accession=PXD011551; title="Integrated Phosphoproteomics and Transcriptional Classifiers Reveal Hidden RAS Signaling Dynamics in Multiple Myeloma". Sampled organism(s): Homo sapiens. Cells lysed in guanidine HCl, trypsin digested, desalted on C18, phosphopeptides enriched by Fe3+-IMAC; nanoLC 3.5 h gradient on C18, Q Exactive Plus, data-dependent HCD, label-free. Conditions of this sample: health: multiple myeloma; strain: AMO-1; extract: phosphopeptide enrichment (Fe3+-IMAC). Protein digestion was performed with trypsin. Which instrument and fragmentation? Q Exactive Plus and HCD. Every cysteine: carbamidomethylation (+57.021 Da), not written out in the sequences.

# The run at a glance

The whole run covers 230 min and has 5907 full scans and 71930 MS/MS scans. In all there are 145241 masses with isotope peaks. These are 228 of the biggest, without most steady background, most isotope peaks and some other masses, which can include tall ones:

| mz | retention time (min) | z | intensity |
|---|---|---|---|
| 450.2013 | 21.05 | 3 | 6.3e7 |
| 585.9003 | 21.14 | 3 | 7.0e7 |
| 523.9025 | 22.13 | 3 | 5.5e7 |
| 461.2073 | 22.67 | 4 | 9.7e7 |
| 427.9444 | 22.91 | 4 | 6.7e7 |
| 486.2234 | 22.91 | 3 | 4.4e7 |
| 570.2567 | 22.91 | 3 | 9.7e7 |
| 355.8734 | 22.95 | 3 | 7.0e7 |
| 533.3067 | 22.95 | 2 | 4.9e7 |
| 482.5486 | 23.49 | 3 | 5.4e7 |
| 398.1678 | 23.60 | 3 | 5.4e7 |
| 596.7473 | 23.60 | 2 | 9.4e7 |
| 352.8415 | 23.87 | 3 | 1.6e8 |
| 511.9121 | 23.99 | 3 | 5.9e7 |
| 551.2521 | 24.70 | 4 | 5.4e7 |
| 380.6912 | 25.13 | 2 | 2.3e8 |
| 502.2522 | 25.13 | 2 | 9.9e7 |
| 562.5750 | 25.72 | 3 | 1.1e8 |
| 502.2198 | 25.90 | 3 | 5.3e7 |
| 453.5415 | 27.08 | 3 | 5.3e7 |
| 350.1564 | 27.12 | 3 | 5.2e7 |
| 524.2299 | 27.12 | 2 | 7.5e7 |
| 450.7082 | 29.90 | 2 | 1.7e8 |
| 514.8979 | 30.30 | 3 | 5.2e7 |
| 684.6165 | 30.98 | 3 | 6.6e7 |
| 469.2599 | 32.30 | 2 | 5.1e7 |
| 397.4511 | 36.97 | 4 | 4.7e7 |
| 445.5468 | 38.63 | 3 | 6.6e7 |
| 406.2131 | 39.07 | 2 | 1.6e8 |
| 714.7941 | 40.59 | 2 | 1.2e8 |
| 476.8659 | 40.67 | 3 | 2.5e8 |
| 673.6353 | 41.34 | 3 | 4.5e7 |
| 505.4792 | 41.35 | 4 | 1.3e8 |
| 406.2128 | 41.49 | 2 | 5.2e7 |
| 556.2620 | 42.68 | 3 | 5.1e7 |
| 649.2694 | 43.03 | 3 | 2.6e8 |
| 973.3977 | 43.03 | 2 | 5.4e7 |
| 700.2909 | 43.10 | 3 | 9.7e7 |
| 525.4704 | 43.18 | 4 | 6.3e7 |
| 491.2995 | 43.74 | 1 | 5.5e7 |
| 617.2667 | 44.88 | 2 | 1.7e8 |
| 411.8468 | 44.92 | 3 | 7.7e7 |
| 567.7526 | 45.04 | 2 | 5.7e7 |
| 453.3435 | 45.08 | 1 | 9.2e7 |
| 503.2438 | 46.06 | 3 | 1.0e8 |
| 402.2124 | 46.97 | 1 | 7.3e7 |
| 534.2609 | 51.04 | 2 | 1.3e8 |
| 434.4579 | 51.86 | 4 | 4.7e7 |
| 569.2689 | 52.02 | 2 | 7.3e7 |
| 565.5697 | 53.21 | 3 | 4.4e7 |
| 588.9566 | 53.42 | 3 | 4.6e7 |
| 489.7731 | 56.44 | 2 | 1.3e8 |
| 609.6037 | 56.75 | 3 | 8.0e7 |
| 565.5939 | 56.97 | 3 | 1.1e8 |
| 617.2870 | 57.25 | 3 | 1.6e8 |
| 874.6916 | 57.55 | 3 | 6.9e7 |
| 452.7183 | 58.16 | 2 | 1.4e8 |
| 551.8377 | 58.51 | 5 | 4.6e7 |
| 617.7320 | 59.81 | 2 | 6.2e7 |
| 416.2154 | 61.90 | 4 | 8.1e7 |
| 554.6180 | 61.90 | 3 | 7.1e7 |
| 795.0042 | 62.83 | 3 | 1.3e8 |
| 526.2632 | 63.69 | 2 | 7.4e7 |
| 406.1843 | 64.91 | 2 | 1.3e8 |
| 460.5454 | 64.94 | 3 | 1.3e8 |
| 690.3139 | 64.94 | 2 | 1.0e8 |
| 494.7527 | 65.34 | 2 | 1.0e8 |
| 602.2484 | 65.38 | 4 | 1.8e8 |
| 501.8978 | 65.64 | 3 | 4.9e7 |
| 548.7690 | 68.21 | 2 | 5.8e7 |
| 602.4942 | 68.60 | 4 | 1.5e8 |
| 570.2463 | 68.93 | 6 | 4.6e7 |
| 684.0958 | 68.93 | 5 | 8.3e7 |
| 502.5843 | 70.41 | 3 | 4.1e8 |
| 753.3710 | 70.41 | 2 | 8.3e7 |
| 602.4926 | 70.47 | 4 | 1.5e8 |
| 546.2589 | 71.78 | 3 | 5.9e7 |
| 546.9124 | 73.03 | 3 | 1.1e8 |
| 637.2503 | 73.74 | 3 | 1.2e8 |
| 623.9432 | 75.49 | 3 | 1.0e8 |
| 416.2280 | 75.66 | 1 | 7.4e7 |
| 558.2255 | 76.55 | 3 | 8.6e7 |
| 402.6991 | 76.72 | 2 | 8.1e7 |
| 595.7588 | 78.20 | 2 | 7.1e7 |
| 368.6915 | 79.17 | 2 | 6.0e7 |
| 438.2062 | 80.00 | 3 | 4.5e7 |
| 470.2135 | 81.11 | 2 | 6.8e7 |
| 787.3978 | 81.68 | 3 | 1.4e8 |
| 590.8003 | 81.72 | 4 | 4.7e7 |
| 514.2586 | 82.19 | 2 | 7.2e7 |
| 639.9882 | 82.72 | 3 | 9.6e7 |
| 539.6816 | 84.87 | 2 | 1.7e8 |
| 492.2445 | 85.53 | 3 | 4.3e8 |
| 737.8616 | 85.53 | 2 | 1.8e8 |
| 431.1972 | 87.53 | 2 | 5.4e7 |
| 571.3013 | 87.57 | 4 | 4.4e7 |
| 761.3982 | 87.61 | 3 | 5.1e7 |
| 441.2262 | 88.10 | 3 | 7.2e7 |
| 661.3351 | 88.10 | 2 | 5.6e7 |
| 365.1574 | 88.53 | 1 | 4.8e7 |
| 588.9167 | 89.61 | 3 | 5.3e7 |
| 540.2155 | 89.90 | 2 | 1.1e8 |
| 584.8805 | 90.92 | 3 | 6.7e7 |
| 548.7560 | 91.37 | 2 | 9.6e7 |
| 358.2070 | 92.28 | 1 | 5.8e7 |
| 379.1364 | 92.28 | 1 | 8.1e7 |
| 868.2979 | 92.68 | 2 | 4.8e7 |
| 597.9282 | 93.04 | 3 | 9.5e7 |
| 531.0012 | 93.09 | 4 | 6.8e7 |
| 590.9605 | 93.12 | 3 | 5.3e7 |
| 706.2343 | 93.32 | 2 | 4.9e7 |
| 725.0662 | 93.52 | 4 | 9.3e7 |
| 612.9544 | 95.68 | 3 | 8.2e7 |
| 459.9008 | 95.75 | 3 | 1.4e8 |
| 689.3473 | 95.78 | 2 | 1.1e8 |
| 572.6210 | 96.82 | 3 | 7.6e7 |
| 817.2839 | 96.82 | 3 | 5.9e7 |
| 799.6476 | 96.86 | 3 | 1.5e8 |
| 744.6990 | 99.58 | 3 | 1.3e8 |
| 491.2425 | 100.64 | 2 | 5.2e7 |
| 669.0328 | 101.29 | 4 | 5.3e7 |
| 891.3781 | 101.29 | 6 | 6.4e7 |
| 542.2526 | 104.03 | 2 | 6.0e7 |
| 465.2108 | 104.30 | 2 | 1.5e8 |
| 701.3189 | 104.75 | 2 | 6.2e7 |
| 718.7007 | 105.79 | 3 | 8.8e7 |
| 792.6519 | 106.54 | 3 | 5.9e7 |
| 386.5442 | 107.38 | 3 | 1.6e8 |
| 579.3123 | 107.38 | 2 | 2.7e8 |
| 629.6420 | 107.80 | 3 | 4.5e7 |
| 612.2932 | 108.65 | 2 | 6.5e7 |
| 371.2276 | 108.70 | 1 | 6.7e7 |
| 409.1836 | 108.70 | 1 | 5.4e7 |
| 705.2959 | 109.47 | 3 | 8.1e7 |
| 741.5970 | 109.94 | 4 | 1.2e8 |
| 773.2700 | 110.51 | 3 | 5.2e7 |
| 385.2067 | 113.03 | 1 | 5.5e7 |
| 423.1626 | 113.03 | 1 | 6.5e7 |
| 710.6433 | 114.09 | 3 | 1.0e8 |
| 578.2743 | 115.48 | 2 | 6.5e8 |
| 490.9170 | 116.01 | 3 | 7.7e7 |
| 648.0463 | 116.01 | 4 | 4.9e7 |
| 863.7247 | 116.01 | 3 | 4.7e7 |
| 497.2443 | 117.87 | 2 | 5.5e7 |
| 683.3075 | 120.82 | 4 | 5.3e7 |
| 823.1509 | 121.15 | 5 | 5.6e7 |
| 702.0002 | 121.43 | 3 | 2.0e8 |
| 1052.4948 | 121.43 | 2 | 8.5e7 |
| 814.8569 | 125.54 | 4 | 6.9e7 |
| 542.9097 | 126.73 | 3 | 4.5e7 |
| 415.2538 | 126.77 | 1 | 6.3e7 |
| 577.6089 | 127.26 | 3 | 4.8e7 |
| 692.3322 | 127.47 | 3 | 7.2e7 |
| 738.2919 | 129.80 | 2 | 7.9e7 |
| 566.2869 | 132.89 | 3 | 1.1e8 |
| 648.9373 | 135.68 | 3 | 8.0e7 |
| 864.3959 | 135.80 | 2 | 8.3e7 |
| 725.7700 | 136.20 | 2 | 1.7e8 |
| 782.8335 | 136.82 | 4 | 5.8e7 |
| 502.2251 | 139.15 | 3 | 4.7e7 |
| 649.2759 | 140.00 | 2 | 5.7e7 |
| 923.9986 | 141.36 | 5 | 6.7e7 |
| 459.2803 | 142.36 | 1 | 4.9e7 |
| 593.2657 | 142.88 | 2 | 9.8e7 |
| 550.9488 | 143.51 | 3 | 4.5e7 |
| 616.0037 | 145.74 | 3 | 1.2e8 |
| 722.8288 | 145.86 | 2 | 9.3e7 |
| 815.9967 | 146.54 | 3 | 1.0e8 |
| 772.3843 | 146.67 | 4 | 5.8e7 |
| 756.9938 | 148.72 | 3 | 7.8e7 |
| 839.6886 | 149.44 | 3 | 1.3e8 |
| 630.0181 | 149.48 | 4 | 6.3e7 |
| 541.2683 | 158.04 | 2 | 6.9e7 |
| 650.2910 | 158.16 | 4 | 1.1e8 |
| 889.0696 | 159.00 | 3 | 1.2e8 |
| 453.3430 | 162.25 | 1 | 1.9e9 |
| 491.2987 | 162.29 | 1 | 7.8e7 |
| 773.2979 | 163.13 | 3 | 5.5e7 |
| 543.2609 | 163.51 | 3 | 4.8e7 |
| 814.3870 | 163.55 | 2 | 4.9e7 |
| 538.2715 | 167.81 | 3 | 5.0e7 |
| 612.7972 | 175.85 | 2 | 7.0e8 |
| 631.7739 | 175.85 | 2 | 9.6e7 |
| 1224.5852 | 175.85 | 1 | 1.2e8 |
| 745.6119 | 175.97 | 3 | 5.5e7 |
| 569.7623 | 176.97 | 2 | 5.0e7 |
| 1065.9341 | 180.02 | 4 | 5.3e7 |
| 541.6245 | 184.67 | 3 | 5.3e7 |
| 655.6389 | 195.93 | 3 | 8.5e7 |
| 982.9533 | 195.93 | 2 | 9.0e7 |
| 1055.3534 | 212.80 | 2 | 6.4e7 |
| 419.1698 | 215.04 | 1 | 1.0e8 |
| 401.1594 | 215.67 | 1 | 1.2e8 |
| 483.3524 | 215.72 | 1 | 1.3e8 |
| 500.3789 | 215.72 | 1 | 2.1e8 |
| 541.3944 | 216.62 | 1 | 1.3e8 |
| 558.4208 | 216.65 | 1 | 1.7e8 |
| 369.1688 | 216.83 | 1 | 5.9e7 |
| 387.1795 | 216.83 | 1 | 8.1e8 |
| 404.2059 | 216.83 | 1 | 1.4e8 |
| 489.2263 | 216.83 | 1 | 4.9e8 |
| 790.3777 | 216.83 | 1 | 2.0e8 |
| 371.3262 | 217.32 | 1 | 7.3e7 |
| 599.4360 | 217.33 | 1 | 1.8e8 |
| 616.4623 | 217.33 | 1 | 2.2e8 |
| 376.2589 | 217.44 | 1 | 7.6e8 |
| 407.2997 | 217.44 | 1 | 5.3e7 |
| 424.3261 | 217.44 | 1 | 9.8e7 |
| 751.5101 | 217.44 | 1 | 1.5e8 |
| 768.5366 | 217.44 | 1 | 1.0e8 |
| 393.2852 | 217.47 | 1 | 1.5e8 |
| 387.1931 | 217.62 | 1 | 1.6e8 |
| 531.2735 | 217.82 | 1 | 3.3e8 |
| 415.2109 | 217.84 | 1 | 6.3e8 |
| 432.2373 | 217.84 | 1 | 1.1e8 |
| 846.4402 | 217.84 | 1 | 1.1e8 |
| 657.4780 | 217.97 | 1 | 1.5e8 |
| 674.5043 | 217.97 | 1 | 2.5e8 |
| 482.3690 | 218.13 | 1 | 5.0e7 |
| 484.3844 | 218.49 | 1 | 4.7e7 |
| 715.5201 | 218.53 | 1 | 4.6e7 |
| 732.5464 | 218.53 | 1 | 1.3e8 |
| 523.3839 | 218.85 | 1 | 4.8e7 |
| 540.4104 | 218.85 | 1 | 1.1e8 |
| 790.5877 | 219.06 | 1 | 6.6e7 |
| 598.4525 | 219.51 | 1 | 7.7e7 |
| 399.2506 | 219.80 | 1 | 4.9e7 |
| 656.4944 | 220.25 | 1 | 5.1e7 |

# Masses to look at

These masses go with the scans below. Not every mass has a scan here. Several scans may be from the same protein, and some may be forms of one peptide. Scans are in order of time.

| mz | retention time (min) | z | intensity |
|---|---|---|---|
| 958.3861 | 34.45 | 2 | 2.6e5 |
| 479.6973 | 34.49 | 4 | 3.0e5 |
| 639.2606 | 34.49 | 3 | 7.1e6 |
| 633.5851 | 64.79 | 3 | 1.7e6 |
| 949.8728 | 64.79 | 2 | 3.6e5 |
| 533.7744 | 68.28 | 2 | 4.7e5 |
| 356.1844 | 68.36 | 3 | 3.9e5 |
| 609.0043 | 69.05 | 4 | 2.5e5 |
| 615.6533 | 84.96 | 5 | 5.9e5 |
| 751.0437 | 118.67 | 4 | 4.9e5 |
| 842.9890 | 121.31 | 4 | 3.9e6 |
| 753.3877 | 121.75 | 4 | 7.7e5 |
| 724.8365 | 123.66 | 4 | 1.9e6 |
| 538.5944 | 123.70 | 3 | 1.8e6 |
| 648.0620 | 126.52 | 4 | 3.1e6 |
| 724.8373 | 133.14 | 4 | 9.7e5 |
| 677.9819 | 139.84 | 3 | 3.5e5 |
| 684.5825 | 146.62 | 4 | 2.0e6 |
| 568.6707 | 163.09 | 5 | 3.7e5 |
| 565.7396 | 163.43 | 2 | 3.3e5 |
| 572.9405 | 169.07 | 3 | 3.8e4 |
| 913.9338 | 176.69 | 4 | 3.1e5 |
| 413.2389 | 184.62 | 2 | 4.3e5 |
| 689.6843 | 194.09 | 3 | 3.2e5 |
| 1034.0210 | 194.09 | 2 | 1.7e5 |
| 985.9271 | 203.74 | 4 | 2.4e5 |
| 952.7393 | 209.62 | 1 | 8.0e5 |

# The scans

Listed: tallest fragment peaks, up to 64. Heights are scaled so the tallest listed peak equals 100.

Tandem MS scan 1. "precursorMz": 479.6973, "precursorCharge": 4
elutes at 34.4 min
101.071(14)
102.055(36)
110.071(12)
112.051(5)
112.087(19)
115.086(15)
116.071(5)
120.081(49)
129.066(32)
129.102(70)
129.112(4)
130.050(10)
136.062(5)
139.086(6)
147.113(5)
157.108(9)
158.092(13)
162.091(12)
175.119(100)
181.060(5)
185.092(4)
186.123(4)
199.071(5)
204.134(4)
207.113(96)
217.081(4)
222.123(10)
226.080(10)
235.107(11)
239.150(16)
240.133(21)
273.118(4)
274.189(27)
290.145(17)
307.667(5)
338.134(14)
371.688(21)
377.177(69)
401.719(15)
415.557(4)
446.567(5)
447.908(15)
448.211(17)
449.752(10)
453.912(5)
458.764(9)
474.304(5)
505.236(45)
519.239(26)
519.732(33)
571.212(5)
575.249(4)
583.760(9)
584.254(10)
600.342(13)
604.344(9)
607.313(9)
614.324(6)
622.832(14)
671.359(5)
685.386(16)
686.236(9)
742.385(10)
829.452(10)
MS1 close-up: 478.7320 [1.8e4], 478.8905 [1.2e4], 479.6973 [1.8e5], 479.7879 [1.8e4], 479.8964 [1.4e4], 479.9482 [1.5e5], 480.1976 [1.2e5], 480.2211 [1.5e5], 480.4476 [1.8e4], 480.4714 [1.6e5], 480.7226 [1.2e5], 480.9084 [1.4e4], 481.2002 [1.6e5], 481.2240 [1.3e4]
Best candidate: QKIDDRDS[Phospho]DEEGASDR
P(correct): 0.90
Source protein: ATP-dependent RNA helicase DDX54 (DDX54, Q8TDD1)
Identified fragments:
ion	m/z
a1	101.07
imm. E	102.06
imm. R-NH3	112.09
b2-H2O 2+	120.08
imm. R	129.11
y1-H2O	157.11
y1-NH3	158.09
y1	175.12
b2-H2O	239.15
b2-NH3	240.13
y2-NH3	273.12
y2	290.15
y3	377.18
y4	448.21
y5	505.24

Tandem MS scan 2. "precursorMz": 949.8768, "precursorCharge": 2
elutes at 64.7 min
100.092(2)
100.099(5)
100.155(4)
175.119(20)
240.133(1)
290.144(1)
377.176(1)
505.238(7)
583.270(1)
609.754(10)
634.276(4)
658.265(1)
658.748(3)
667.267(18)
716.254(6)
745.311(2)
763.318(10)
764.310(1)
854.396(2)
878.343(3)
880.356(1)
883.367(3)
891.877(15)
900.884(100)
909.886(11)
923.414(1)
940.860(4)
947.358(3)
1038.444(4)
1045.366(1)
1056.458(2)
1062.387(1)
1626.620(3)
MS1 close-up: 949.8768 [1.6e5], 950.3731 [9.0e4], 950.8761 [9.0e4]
Compared with scan 1, the neutral mass is about 17.02 Da lighter. Recurring here: that scan's y1, y2, y3 and y5.
Best candidate: [Gln->pyro-Glu]-QKIDDRDS[Phospho]DEEGASDR
P(correct): 0.99
Source protein: ATP-dependent RNA helicase DDX54 (DDX54, Q8TDD1)
Identified fragments:
ion	m/z
y1	175.12
b2	240.13
y2	290.14
y3	377.18
y5	505.24
b5	583.27
y11-H3PO4 2+	609.75
y6	634.28
y12-H3PO4 2+	667.27
y12 2+	716.25
y7-H2O	745.31
y7	763.32
b7	854.40
y8	878.34
precursor-H3PO4 2+	900.88
b8-H3PO4	923.41
precursor-H2O 2+	940.86
y9-H3PO4	947.36
b9-H3PO4	1038.44
y10-H3PO4	1062.39

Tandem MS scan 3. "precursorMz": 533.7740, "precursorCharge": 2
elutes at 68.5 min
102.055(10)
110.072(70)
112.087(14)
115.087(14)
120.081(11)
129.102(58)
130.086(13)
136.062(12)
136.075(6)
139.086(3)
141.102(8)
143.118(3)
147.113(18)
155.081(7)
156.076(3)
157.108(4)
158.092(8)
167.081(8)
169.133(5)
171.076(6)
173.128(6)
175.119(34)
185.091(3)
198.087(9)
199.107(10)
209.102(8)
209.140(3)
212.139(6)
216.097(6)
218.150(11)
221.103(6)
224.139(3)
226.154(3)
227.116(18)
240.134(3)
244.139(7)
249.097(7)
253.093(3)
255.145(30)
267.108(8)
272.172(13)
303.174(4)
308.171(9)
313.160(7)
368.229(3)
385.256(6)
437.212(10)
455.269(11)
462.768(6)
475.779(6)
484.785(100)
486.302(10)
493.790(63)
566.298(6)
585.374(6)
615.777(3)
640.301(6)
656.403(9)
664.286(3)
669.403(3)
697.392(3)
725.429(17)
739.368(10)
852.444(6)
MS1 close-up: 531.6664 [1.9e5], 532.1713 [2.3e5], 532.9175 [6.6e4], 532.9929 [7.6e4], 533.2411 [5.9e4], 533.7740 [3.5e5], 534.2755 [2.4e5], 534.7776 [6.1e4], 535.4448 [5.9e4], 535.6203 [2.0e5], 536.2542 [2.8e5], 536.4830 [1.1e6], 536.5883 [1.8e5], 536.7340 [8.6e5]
Best candidate: SRS[Phospho]AVTLPR
P(correct): 0.99
Source protein: MAP7 domain-containing protein 1 (MAP7D1, Q3KQU3)
Identified fragments:
ion	m/z
imm. R-NH3	112.09
y1-H2O	157.11
y1-NH3	158.09
y1	175.12
b2-NH3	227.12
b2	244.14
y2-NH3	255.15
y2	272.17
b3-H3PO4	313.16
y3-NH3	368.23
y3	385.26
precursor-H3PO4 2+	484.79
y4	486.30
y5	585.37
y6	656.40
b6-H2O	664.29
b7-H3PO4	697.39
y7-H3PO4	725.43

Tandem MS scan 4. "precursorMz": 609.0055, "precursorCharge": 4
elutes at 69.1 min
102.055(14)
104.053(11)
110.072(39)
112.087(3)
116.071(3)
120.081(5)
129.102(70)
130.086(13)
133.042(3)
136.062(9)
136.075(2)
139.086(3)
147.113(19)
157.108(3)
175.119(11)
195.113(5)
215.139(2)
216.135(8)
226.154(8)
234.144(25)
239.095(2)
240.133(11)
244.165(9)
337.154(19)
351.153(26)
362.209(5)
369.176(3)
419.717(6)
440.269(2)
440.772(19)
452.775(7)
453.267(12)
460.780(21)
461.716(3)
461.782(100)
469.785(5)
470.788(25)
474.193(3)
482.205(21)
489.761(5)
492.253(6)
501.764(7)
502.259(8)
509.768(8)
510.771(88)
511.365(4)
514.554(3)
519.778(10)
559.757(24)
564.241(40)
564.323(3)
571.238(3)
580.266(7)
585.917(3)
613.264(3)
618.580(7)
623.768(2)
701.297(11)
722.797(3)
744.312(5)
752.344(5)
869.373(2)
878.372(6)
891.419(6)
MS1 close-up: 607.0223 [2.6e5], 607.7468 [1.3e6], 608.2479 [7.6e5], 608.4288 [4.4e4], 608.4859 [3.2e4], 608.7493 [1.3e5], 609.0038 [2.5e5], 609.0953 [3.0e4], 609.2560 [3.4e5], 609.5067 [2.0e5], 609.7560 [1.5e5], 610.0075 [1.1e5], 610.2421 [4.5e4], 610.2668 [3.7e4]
Best candidate: REYDHMNGSRES[Phospho]PVDCSVSK
P(correct): 0.85
Source protein: Friend leukemia integration 1 transcription factor (FLI1, Q01543)
Identified fragments:
ion	m/z
imm. E	102.06
imm. M	104.05
imm. H	110.07
imm. R-NH3	112.09
y1-H2O	129.10
y1-NH3	130.09
imm. C(cam)	133.04
imm. Y	136.08
y1	147.11
y2-H2O	216.14
y2	234.14
b5 2+	351.15
b4	564.24
b15 3+	618.58
b10 2+	623.77
b5	701.30
b12-H3PO4 2+	722.80
y13 2+	744.31
y14-H3PO4 2+	752.34
b15-H3PO4 2+	878.37
y8	891.42

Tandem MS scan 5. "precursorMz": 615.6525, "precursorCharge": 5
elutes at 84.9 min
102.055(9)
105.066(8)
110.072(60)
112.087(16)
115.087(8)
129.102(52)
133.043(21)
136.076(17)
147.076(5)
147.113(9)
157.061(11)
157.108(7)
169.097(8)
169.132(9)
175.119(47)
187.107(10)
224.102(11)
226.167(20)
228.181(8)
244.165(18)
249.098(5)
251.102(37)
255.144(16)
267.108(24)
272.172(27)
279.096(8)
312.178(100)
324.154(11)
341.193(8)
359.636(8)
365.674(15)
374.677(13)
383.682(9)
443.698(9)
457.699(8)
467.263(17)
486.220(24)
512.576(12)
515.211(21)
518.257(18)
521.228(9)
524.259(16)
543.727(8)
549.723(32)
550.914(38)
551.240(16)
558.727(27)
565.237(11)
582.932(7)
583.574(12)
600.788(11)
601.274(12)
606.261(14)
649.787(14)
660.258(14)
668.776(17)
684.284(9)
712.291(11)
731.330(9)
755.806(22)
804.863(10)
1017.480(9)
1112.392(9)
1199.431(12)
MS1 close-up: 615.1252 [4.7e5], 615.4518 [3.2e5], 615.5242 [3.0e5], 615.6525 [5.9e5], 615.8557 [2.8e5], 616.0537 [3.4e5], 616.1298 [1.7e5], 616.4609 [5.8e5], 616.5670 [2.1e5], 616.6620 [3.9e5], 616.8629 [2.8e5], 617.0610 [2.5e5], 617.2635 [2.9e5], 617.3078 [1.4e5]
Best candidate: HEAGRS[Phospho]PVDSLSSCSSSYDGSDREDHR as its M+1 isotope
P(correct): 0.90
Source protein: Myocyte-specific enhancer factor 2C (MEF2C, Q06413)
Identified fragments:
ion	m/z
imm. E	102.06
imm. H	110.07
imm. R-NH3	112.09
imm. C(cam)	133.04
imm. Y	136.08
y1-H2O	157.11
y1	175.12
b2-H2O	249.10
internal-SY	251.10
b2	267.11
internal-YD	279.10
y2	312.18
b6 2+	359.64
b8 2+	457.70
y8 2+	486.22
b9 2+	515.21
y9 2+	543.73
b10-H2O 2+	549.72
b10 2+	558.73
b11-H2O 2+	606.26
b12-H2O 2+	649.79
y11-NH3 2+	660.26
y11 2+	668.78
y12 2+	712.29
y13 2+	755.81

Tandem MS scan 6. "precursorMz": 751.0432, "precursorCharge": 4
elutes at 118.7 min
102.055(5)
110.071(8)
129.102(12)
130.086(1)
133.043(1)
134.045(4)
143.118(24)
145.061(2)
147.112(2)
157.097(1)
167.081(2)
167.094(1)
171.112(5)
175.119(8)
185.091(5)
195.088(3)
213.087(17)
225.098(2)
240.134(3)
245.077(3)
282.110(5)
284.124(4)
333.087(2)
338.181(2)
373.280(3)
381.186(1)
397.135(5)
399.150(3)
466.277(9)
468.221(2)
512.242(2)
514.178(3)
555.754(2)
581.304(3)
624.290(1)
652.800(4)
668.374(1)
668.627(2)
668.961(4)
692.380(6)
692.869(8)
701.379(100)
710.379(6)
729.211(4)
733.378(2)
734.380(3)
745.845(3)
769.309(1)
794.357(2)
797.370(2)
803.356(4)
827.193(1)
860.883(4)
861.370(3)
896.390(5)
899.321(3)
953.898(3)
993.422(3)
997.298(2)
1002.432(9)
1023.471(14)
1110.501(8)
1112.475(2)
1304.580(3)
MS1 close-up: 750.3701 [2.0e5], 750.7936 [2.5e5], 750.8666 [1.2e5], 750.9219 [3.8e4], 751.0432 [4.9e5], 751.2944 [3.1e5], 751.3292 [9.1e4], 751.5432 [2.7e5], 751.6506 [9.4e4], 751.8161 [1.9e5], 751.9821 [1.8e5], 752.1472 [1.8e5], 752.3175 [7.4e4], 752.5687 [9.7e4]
Best candidate: GLN[Deamidated]GCDS[Phospho]PDPDADDSVGHSPESEDKYR as its M+1 isotope
P(correct): 0.90
Source protein: Myocyte-specific enhancer factor 2C (MEF2C, Q06413)
Identified fragments:
ion	m/z
imm. E	102.06
imm. H	110.07
imm. C(cam)	133.04
a2	143.12
b2	171.11
y1	175.12
internal-PDA	284.12
internal-N[Deamidated]GC	333.09
y2	338.18
internal-SVGH	381.19
internal-DPDA	399.15
y3	466.28
y8 2+	512.24
internal-PDADD	514.18
y9 2+	555.75
y4	581.30
y10 2+	624.29
y11 2+	652.80
y18 3+	668.63
y18 3+ iso1	668.96
y13 2+	745.85
y14-H2O 2+	794.36
y6	797.37
y14 2+	803.36
y15 2+	860.88
y16 2+	896.39
b9-H3PO4	899.32
y17 2+	953.90
y18-H2O 2+	993.42
b9	997.30
y18 2+	1002.43
y8	1023.47
y9	1110.50
y11	1304.58

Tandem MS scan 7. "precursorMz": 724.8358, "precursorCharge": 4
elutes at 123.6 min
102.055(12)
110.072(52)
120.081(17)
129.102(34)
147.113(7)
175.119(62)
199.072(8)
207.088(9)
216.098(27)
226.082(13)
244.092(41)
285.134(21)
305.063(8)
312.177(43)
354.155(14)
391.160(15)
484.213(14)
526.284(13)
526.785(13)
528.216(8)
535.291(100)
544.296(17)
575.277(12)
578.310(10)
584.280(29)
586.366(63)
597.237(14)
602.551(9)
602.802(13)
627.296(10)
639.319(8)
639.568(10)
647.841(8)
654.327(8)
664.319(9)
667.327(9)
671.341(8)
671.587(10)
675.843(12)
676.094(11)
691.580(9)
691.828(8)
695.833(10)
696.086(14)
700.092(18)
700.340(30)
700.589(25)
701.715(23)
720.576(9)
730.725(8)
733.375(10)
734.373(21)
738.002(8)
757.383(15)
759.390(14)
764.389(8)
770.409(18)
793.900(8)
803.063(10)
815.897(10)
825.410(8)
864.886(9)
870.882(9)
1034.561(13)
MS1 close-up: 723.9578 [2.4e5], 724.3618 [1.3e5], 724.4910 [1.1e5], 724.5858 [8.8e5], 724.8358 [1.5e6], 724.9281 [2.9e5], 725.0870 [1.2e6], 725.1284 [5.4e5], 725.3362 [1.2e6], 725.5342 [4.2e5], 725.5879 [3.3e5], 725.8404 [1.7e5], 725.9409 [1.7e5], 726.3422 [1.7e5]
Best candidate: NEFHS[Phospho]PIGLTRPSPDERES[Phospho]PSVKR as its M+1 isotope
P(correct): 0.80
Source protein: Myocyte-specific enhancer factor 2C (MEF2C, Q06413), if the peptide is right
Identified fragments:
ion	m/z
imm. E	102.06
imm. H	110.07
imm. F	120.08
y1	175.12
a2	216.10
b2-H2O	226.08
b2	244.09
internal-FH	285.13
internal-HS[Phospho]	305.06
b3	391.16
b4	528.22
y9-H3PO4 2+	535.29
y9-H2O 2+	575.28
y9 2+	584.28
y5	586.37
b5-H3PO4	597.24
precursor-H3PO4 4+	700.09
precursor-H3PO4 4+ iso1	700.34
precursor-H3PO4 4+ iso2	700.59
y13-H3PO4 2+	733.38
y19 3+	734.37
b15-H3PO4 2+	815.90
b15 2+	864.89

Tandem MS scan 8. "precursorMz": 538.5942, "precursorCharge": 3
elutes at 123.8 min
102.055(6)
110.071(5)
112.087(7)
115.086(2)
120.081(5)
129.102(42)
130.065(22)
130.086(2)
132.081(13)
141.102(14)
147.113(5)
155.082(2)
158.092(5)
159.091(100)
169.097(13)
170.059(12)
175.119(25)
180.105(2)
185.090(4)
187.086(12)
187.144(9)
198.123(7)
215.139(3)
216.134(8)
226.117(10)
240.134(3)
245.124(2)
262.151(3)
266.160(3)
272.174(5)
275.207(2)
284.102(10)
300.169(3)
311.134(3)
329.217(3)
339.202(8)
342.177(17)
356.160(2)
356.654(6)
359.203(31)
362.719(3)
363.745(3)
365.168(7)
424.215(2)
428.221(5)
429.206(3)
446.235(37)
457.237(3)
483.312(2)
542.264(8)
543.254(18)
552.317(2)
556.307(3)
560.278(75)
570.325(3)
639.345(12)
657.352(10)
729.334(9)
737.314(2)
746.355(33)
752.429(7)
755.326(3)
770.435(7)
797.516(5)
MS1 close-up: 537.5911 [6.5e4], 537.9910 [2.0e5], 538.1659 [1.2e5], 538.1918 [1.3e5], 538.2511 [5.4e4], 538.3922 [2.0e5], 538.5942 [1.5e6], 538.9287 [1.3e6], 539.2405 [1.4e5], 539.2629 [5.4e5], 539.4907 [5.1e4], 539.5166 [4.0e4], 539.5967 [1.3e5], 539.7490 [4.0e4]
Best candidate: LSKSS[Phospho]ATLWNSPSR
P(correct): 0.45
Alternatives: LSKS[Phospho]SATLWNSPSR, probability 0.35; LSKSSAT[Phospho]LWNSPSR, probability 0.15
Too few site-determining ions to place the modification firmly.
Source protein: MAP7 domain-containing protein 1 (MAP7D1, Q3KQU3)
Identified fragments (top candidate):
ion	m/z
imm. R-NH3	112.09
y1-NH3	158.09
imm. W	159.09
y1	175.12
y3 2+	180.11
internal-SP	185.09
internal-TL-CO	187.14
internal-SK-H2O	198.12
internal-TL	215.14
internal-SK	216.13
y2-NH3	245.12
y2	262.15
internal-LW-CO	272.17
internal-LW	300.17
b3	329.22
y3-NH3	342.18
y3	359.20
y6-NH3 2+	365.17
y4-H2O	428.22
y4-NH3	429.21
y4	446.24
y5-H2O	542.26
y5-NH3	543.25
b6-H3PO4	556.31
y5	560.28
b7-H3PO4	657.35
y6-NH3	729.33
b7-H2O	737.31
y6	746.36
b7	755.33
b8-H3PO4	770.44

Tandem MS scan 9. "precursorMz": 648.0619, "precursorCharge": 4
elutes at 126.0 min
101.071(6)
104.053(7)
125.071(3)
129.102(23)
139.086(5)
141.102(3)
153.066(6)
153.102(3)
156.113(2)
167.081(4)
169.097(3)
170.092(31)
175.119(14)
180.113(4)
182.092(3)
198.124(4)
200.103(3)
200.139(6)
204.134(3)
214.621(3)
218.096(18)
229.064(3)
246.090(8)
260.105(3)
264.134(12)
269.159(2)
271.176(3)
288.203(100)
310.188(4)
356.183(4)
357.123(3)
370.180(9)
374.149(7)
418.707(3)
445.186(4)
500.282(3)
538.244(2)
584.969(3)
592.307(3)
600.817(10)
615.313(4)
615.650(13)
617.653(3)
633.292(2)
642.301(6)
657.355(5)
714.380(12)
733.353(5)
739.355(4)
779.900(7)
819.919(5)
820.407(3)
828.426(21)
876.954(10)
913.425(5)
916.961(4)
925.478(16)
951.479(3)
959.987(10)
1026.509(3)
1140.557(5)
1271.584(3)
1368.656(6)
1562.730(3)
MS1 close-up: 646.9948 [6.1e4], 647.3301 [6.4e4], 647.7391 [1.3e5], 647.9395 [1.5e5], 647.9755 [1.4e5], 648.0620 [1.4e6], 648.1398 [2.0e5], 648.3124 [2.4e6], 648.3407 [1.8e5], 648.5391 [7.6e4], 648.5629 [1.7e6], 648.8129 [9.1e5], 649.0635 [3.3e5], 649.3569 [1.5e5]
Best candidate: NMQAKS[Phospho]PPPMNLGMNNRKPDLR
P(correct): 0.99
Source protein: Myocyte-specific enhancer factor 2C (MEF2C, Q06413)
Identified fragments:
ion	m/z
imm. Q	101.07
imm. M	104.05
y1	175.12
internal-QA	200.10
internal-AK	200.14
a2	218.10
b2-NH3	229.06
b2	246.09
internal-MQ	260.11
y2-NH3	271.18
y2	288.20
b3-NH3	357.12
b7-H3PO4 2+	370.18
b3	374.15
b8-H3PO4 2+	418.71
b4	445.19
y4	500.28
y15 3+	584.97
y10-NH3 2+	592.31
y10 2+	600.82
b6-H3PO4	642.30
y11 2+	657.36
y12 2+	714.38
y13 2+	779.90
y14-NH3 2+	819.92
y14 2+	828.43
y15 2+	876.95
y16-NH3 2+	916.96
y16 2+	925.48
y17-H3PO4 2+	959.99

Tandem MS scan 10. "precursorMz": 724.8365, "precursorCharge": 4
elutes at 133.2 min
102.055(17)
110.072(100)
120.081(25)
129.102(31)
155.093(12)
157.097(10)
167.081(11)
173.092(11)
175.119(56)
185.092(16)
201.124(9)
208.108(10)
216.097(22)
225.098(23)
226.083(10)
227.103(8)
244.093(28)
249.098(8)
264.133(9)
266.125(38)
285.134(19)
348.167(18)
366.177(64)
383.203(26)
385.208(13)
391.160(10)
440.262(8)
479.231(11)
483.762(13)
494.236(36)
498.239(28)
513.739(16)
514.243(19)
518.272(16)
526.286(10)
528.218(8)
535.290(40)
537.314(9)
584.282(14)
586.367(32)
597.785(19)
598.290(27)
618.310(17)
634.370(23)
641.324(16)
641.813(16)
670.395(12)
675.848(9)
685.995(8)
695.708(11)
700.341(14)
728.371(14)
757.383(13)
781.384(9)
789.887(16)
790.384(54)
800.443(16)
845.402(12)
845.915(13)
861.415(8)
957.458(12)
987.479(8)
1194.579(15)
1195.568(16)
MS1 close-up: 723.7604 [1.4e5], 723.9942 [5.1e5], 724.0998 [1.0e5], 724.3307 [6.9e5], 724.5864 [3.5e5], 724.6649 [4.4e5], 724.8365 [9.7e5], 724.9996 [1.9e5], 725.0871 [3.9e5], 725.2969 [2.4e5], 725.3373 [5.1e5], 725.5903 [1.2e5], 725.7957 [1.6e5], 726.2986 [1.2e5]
Best candidate: NEFHS[Phospho]PIGLTRPSPDERES[Phospho]PSVKR as its M+1 isotope
P(correct): 0.70
Alternatives: NEFHSPIGLTRPS[Phospho]PDERES[Phospho]PSVKR as its M+1 isotope, probability 0.15
Too few site-determining ions to place the modification firmly.
Source protein: Myocyte-specific enhancer factor 2C (MEF2C, Q06413)
Identified fragments (top candidate):
ion	m/z
imm. E	102.06
imm. H	110.07
imm. F	120.08
y1	175.12
a2	216.10
b2-H2O	226.08
b2	244.09
b3	391.16
b4	528.22
y9-H3PO4 2+	535.29
y9 2+	584.28
y5	586.37
y17-NH3 2+	987.48

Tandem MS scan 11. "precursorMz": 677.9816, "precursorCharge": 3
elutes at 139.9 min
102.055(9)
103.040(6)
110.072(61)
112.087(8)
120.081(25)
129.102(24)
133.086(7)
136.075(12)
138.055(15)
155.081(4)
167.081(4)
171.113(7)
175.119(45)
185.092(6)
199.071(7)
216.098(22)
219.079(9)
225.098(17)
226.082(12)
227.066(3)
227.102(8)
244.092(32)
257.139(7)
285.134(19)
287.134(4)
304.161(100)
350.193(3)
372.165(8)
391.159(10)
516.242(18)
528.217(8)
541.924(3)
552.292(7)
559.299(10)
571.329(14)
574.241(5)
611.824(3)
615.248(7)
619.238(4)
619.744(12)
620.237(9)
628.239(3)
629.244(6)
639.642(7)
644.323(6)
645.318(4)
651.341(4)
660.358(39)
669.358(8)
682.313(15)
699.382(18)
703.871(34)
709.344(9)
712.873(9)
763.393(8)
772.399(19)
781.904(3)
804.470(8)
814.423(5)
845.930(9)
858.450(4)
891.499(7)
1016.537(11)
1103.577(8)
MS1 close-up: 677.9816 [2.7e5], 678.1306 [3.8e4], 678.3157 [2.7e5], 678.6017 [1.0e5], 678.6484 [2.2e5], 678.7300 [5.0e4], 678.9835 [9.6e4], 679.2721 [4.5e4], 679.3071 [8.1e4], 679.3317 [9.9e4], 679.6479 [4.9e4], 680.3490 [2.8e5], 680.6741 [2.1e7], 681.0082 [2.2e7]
Best candidate: NEFHSPIGLTRPS[Phospho]PDER
P(correct): 0.98
Source protein: Myocyte-specific enhancer factor 2C (MEF2C, Q06413)
Identified fragments:
ion	m/z
imm. E	102.06
imm. H	110.07
imm. R-NH3	112.09
imm. F	120.08
internal-SP-H2O	167.08
internal-IG	171.11
y1	175.12
internal-SP	185.09
a2	216.10
internal-HS	225.10
b2-H2O	226.08
b2-NH3	227.07
b2	244.09
internal-FH-CO	257.14
internal-FH	285.13
y2-NH3	287.13
y2	304.16
internal-FHS	372.17
b3	391.16
y4	516.24
b4	528.22
y11-H3PO4 2+	611.82
b5	615.25
precursor-H3PO4 3+	645.32
y12-H3PO4 2+	660.36
y6-H3PO4	682.31
y13-H3PO4 2+	703.87
y12 2+	709.34
y14-H3PO4 2+	772.40
y15-H3PO4 2+	845.93

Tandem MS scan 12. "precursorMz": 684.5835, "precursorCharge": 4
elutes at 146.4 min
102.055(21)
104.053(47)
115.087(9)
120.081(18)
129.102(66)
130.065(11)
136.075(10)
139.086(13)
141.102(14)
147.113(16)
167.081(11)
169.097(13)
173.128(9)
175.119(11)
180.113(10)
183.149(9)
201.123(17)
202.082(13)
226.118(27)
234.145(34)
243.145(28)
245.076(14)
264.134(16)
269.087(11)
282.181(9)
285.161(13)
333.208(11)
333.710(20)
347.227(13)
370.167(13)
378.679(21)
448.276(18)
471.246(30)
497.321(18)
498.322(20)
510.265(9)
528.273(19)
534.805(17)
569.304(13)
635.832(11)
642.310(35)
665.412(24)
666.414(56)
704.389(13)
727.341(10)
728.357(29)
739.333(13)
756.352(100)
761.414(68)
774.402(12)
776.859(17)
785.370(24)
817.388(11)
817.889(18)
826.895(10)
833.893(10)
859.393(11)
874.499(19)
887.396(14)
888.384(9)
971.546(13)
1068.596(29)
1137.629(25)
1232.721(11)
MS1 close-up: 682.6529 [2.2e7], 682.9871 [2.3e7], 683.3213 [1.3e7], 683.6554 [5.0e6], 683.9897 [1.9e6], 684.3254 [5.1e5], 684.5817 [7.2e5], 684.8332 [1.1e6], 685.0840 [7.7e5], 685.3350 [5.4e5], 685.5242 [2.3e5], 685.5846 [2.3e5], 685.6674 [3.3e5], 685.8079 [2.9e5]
Best candidate: RGAWGNNMNSGLNKS[Phospho]PPLGGAQTISK
P(correct): 0.50
Alternatives: RGAWGNNMNS[Phospho]GLNKSPPLGGAQTISK, probability 0.50
Too few site-determining ions to place the modification firmly.
Source protein: Friend leukemia integration 1 transcription factor (FLI1, Q01543)
Identified fragments (top candidate):
ion	m/z
imm. M	104.05
y1-H2O	129.10
y1	147.11
internal-IS-CO	173.13
internal-IS	201.12
internal-NS	202.08
y2	234.15
internal-NK	243.15
y3	347.23
b7-NH3 2+	370.17
b7 2+	378.68
y4	448.28
b4	471.25
y11 2+	534.81
b6	642.31
y7	704.39
a7	728.36
b7-NH3	739.33
b7	756.35
y8	761.41
b15-H3PO4 2+	785.37
b16-H3PO4 2+	833.89
a8	859.39
y9	874.50
b8	887.40
y10	971.55
y11	1068.60
y12-H3PO4	1137.63

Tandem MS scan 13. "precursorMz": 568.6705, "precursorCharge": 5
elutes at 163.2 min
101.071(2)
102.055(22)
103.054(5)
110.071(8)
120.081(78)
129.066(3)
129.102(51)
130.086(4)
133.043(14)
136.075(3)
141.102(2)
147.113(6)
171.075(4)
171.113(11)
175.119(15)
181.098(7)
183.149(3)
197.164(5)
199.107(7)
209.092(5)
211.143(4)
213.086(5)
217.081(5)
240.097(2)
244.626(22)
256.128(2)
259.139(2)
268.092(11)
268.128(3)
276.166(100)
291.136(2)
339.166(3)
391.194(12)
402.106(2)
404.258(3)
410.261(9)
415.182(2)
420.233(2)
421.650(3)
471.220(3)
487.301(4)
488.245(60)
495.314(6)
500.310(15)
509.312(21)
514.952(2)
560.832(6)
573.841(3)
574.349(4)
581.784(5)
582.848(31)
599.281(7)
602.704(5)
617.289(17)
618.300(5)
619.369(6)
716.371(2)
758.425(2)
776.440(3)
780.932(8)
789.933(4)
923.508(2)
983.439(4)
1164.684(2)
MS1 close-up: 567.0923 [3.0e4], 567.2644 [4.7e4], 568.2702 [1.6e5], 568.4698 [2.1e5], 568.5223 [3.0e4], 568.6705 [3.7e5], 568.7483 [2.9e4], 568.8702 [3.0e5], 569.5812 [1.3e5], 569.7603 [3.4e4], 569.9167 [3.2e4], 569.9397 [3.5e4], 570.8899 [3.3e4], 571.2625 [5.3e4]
Best candidate: KLGPGRPLPTFPTSECTS[Phospho]DVEPDTR as its M+2 isotope
P(correct): 0.55
Alternatives: KLGPGRPLPTFPTSECT[Phospho]SDVEPDTR as its M+2 isotope, probability 0.15; KLGPGRPLPTFPTS[Phospho]ECTSDVEPDTR as its M+2 isotope, probability 0.10; KLGPGRPLPTFPT[Phospho]SECTSDVEPDTR as its M+2 isotope, probability 0.05
Too few site-determining ions to place the modification firmly.
Source protein: ATP-dependent RNA helicase DDX54 (DDX54, Q8TDD1)
Identified fragments (top candidate):
ion	m/z
imm. E	102.06
imm. F	120.08
imm. C(cam)	133.04
b3-H2O 2+	141.10
internal-LG	171.11
y1	175.12
internal-PT-H2O	181.10
internal-PL-CO	183.15
internal-PT	199.11
internal-PL	211.14
internal-PD	213.09
internal-SE	217.08
y4 2+	244.63
y2-NH3	259.14
y2	276.17
y3	391.19
b8 2+	410.26
internal-PTSE	415.18
y4-NH3	471.22
y4	488.25
b10-H2O 2+	500.31
b10 2+	509.31
b11-H2O 2+	573.84
b11 2+	582.85
y5-H2O	599.28
y5	617.29
b15-H2O 2+	780.93
b15 2+	789.93
b11	1164.68

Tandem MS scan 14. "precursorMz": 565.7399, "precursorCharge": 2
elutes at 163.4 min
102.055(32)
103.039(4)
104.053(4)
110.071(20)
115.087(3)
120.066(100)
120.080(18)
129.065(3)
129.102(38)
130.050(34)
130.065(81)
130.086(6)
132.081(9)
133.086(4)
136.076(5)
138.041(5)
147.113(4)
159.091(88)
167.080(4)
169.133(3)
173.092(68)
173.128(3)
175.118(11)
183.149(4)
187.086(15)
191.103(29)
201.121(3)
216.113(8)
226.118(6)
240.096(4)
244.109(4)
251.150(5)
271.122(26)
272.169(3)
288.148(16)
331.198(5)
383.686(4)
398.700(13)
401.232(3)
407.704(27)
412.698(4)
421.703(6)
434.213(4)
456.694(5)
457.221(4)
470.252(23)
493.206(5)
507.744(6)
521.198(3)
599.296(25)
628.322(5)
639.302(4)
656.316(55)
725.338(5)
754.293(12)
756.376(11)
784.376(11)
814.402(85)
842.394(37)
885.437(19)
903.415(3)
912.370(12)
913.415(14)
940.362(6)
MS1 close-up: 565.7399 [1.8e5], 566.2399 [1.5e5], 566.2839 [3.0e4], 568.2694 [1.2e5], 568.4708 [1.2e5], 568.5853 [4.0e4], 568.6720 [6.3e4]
Best candidate: MRLS[Phospho]EGWAT
P(correct): 0.99
Source protein: Myocyte-specific enhancer factor 2C (MEF2C, Q06413)
Identified fragments:
ion	m/z
y1-H2O	102.06
imm. M	104.05
y1	120.07
imm. W	159.09
y2-H2O	173.09
y2	191.10
internal-GW-CO	216.11
internal-GW	244.11
b2-NH3	271.12
b2	288.15
b3	401.23
b7-H3PO4 2+	421.70
b8-H3PO4 2+	457.22
b4-H3PO4	470.25
b5-H3PO4	599.30
b6-H3PO4	656.32
b6	754.29
b7-H3PO4	842.39
b7	940.36

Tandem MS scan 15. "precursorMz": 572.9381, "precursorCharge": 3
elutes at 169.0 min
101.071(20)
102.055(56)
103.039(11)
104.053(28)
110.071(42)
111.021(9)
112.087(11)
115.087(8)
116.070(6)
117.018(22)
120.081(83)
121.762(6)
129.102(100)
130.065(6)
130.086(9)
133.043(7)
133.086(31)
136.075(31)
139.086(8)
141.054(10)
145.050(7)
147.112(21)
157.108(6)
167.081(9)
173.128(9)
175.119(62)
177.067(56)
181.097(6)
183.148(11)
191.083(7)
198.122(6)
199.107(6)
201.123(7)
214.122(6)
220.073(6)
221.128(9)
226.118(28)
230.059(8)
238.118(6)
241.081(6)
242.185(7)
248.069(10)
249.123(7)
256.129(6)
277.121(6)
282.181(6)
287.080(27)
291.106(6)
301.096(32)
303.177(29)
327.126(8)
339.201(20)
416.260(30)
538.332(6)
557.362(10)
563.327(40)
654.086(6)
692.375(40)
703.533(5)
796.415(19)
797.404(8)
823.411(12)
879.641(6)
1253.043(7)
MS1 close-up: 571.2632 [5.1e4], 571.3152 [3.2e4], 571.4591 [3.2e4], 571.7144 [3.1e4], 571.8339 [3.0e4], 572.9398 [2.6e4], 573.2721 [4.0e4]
Best candidate: KLVS[Phospho]QEEMEFIQR
P(correct): 0.99
Source protein: Alpha-ketoglutarate dehydrogenase component 4 (KGD4, P82909)
Identified fragments:
ion	m/z
imm. Q	101.07
imm. E	102.06
imm. M	104.05
imm. R-NH3	112.09
imm. F	120.08
y1-H2O	157.11
y1	175.12
b2	242.19
y2	303.18
y3	416.26
b5-H3PO4	538.33
y4	563.33
y5	692.38
b7-H3PO4	796.42
y6	823.41

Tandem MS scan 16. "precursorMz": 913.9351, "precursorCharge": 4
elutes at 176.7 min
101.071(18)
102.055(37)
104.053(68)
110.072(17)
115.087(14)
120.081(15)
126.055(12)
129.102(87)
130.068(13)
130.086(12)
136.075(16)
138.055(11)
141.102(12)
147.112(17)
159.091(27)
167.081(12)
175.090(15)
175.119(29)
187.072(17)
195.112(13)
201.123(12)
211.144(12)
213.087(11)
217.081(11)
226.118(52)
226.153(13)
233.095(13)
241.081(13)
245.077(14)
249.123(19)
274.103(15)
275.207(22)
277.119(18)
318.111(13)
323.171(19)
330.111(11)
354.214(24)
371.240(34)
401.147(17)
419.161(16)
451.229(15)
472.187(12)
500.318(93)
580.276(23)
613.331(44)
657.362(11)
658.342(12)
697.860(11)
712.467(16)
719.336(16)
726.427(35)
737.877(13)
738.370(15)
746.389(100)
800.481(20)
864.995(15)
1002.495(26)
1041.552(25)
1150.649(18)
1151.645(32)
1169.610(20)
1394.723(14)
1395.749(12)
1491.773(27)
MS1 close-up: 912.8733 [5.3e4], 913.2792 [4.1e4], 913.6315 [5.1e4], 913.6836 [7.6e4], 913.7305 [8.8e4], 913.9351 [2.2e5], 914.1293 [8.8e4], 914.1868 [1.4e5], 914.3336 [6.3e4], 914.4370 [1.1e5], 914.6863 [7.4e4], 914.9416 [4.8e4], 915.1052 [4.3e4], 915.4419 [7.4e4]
Best candidate: ADMTASGS[Phospho]PDYGQPHKINPLPPQQEWINQPVR as its M+1 isotope
P(correct): 0.70
Alternatives: ADMTASGSPDY[Phospho]GQPHKINPLPPQQEWINQPVR as its M+1 isotope, probability 0.10; ADMTAS[Phospho]GSPDYGQPHKINPLPPQQEWINQPVR as its M+1 isotope, probability 0.05
Too few site-determining ions to place the modification firmly.
Source protein: Friend leukemia integration 1 transcription factor (FLI1, Q01543)
Identified fragments (top candidate):
ion	m/z
imm. Q	101.07
imm. E	102.06
imm. M	104.05
imm. H	110.07
imm. Y	136.08
imm. W	159.09
y1	175.12
b2	187.07
internal-PP	195.11
internal-PL	211.14
internal-PD	213.09
internal-QP	226.12
internal-MT	233.10
b3	318.11
internal-PPQ	323.17
y3-NH3	354.21
y3	371.24
b4-H2O	401.15
b4	419.16
internal-PPQQ	451.23
b5-H2O	472.19
internal-PPQQE	580.28
y11 2+	697.86
y6	726.43
y12-NH3 2+	737.88
y12 2+	746.39
y8	1041.55
y9	1169.61
y11	1394.72
y12	1491.77

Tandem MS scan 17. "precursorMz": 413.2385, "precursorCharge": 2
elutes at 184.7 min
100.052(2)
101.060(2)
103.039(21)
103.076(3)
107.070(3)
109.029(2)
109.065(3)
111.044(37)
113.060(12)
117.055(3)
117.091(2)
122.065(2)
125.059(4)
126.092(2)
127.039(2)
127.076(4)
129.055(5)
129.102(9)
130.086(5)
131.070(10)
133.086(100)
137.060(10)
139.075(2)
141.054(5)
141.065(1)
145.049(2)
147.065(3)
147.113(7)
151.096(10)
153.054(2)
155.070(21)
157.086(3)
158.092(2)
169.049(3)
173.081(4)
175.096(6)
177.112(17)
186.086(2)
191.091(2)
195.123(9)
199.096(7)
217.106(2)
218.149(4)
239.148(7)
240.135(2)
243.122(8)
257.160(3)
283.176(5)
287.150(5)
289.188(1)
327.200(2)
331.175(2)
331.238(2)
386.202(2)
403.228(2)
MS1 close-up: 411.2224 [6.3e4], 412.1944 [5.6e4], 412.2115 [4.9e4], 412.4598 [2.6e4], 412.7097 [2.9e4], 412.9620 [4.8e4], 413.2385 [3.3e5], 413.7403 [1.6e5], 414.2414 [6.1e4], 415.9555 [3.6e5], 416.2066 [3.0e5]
Best candidate: unassigned

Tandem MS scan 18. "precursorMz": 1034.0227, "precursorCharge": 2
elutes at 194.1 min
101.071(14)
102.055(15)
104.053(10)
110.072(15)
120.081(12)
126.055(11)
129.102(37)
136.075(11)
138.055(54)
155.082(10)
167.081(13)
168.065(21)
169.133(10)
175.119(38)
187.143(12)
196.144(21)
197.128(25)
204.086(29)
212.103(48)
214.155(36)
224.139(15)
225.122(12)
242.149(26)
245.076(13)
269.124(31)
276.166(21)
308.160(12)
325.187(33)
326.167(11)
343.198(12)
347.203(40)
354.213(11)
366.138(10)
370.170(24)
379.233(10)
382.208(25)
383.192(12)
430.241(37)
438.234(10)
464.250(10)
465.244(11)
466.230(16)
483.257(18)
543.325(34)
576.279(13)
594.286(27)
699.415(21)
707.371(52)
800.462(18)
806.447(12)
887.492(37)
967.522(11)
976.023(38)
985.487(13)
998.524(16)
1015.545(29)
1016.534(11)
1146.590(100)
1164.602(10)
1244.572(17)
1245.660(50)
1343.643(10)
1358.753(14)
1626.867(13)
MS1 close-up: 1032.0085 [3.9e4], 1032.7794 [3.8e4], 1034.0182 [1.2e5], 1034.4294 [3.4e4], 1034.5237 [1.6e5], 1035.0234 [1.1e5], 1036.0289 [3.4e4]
Best candidate: QLTGPNLVMQSTGVLT[Phospho]ATR
P(correct): 0.98
Source protein: Protein EVI2A (EVI2A, P22794)
Identified fragments:
ion	m/z
a1	101.07
imm. M	104.05
internal-GP	155.08
y1	175.12
internal-PN	212.10
a2	214.16
b2-H2O	224.14
b2-NH3	225.12
b2	242.15
internal-GPN	269.12
y2	276.17
b3-H2O	325.19
b3-NH3	326.17
b3	343.20
y3	347.20
internal-TGPN	370.17
b4-H2O	382.21
b4-NH3	383.19
y4-H3PO4	430.24
y5-H3PO4	543.33
b6-NH3	594.29
y7-H3PO4	699.42
b7-NH3	707.37
y8-H3PO4	800.46
b8-NH3	806.45
y9-H3PO4	887.49
y10-H3PO4	1015.55
y11-H3PO4	1146.59
y11	1244.57
y12-H3PO4	1245.66
y12	1343.64
y13-H3PO4	1358.75
y16-H3PO4	1626.87

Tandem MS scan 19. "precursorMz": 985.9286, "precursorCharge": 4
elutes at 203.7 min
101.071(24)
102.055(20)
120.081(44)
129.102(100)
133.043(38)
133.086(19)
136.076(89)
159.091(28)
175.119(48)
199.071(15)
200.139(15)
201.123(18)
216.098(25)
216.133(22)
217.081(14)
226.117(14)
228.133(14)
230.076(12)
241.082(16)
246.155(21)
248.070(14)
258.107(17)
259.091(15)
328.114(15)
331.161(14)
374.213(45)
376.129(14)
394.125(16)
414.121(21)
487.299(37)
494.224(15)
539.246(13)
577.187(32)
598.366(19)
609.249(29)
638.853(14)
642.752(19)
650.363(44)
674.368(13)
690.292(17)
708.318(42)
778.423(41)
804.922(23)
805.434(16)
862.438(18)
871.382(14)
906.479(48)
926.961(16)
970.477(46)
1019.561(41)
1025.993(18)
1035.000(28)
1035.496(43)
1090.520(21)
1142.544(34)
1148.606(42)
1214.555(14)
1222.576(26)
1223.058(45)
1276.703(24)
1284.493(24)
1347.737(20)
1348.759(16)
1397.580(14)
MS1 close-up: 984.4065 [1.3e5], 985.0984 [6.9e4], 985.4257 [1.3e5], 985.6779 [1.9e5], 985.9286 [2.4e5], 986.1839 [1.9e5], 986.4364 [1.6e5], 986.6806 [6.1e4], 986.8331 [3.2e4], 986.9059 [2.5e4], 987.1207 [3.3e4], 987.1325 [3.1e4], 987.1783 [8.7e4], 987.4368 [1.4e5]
Best candidate: SKDYDVYS[Phospho]DNDICSQESEDNFAKELQQYIQAR as its M+2 isotope
P(correct): 0.98
Source protein: Zinc finger CCCH domain-containing protein 8 (ZC3H8, Q8N5P1)
Identified fragments:
ion	m/z
imm. Q	101.07
imm. E	102.06
imm. F	120.08
imm. C(cam)	133.04
imm. Y	136.08
y1	175.12
internal-ES-H2O	199.07
internal-AK	200.14
internal-SQ	216.10
b2	216.13
internal-ES	217.08
internal-DN	230.08
y2	246.16
internal-CS	248.07
internal-QE	258.11
b3	331.16
y3	374.21
internal-CSQ	376.13
internal-DYD	394.13
y4	487.30
b4	494.22
b5	609.25
y10 2+	638.85
b11-H3PO4 2+	642.75
y5	650.36
y11 2+	674.37
b6	708.32
y6	778.42
y13 2+	804.92
y14 2+	862.44
b7	871.38
y7	906.48
y15 2+	926.96
y16 2+	970.48
y8	1019.56
y17-H2O 2+	1025.99
y17 2+	1035.00
y17 2+ iso1	1035.50
y18-NH3 2+	1090.52
y19 2+	1142.54
y9	1148.61
y10	1276.70
b11-H3PO4	1284.49
y11	1347.74
b12-H3PO4	1397.58

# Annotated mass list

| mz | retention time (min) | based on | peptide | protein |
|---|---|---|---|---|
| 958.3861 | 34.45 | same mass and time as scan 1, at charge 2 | QKIDDRDS[Phospho]DEEGASDR | DDX54 |
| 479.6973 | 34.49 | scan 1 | QKIDDRDS[Phospho]DEEGASDR | DDX54 |
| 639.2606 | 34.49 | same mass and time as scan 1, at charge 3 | QKIDDRDS[Phospho]DEEGASDR | DDX54 |
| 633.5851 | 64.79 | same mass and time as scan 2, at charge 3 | [Gln->pyro-Glu]-QKIDDRDS[Phospho]DEEGASDR | DDX54 |
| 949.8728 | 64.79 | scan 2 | [Gln->pyro-Glu]-QKIDDRDS[Phospho]DEEGASDR | DDX54 |
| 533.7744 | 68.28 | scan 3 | SRS[Phospho]AVTLPR | MAP7D1 |
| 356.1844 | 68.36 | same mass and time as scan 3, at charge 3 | SRS[Phospho]AVTLPR | MAP7D1 |
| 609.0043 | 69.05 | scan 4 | REYDHMNGSRES[Phospho]PVDCSVSK | FLI1 |
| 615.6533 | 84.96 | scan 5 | HEAGRS[Phospho]PVDSLSSCSSSYDGSDREDHR as its M+1 isotope | MEF2C |
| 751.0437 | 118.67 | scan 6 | GLN[Deamidated]GCDS[Phospho]PDPDADDSVGHSPESEDKYR as its M+1 isotope | MEF2C |
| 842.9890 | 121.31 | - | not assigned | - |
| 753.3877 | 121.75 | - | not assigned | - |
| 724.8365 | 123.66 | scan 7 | NEFHS[Phospho]PIGLTRPSPDERES[Phospho]PSVKR as its M+1 isotope (uncertain) | MEF2C, if the peptide is right |
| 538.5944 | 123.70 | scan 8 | LSKSS[Phospho]ATLWNSPSR (site uncertain) | MAP7D1 |
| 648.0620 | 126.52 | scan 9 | NMQAKS[Phospho]PPPMNLGMNNRKPDLR | MEF2C |
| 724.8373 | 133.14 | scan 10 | NEFHS[Phospho]PIGLTRPSPDERES[Phospho]PSVKR as its M+1 isotope (site uncertain) | MEF2C |
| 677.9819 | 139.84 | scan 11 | NEFHSPIGLTRPS[Phospho]PDER | MEF2C |
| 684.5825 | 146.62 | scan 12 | RGAWGNNMNSGLNKS[Phospho]PPLGGAQTISK (site uncertain) | FLI1 |
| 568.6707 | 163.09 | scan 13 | KLGPGRPLPTFPTSECTS[Phospho]DVEPDTR as its M+2 isotope (site uncertain) | DDX54 |
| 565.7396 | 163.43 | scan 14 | MRLS[Phospho]EGWAT | MEF2C |
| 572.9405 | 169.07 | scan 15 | KLVS[Phospho]QEEMEFIQR | KGD4 |
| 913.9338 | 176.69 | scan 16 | ADMTASGS[Phospho]PDYGQPHKINPLPPQQEWINQPVR as its M+1 isotope (site uncertain) | FLI1 |
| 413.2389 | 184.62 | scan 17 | not assigned | - |
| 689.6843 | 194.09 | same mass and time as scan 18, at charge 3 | QLTGPNLVMQSTGVLT[Phospho]ATR | EVI2A |
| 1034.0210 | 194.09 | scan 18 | QLTGPNLVMQSTGVLT[Phospho]ATR | EVI2A |
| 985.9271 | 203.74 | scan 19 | SKDYDVYS[Phospho]DNDICSQESEDNFAKELQQYIQAR as its M+2 isotope | ZC3H8 |
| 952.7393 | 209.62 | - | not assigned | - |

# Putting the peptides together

- Scans 1, 2 and 13: 2 peptides of ATP-dependent RNA helicase DDX54 (DDX54, Q8TDD1). These scans cover residues 58-82 and 775-790 of its 881 residues.
- Scans 3 and 8: 2 peptides of MAP7 domain-containing protein 1 (MAP7D1, Q3KQU3). These scans cover residues 270-283 and 311-319 of its 841 residues.
- Scans 4, 12 and 16: 3 peptides of Friend leukemia integration 1 transcription factor (FLI1, Q01543). These scans cover residues 32-63, 68-87 and 227-252 of its 452 residues.
- Scans 5, 6, 9, 10, 11 and 14: 6 peptides of Myocyte-specific enhancer factor 2C (MEF2C, Q06413). These scans cover residues 92-118, 235-256 and 414-473 of its 473 residues. Scan 7 may belong here too.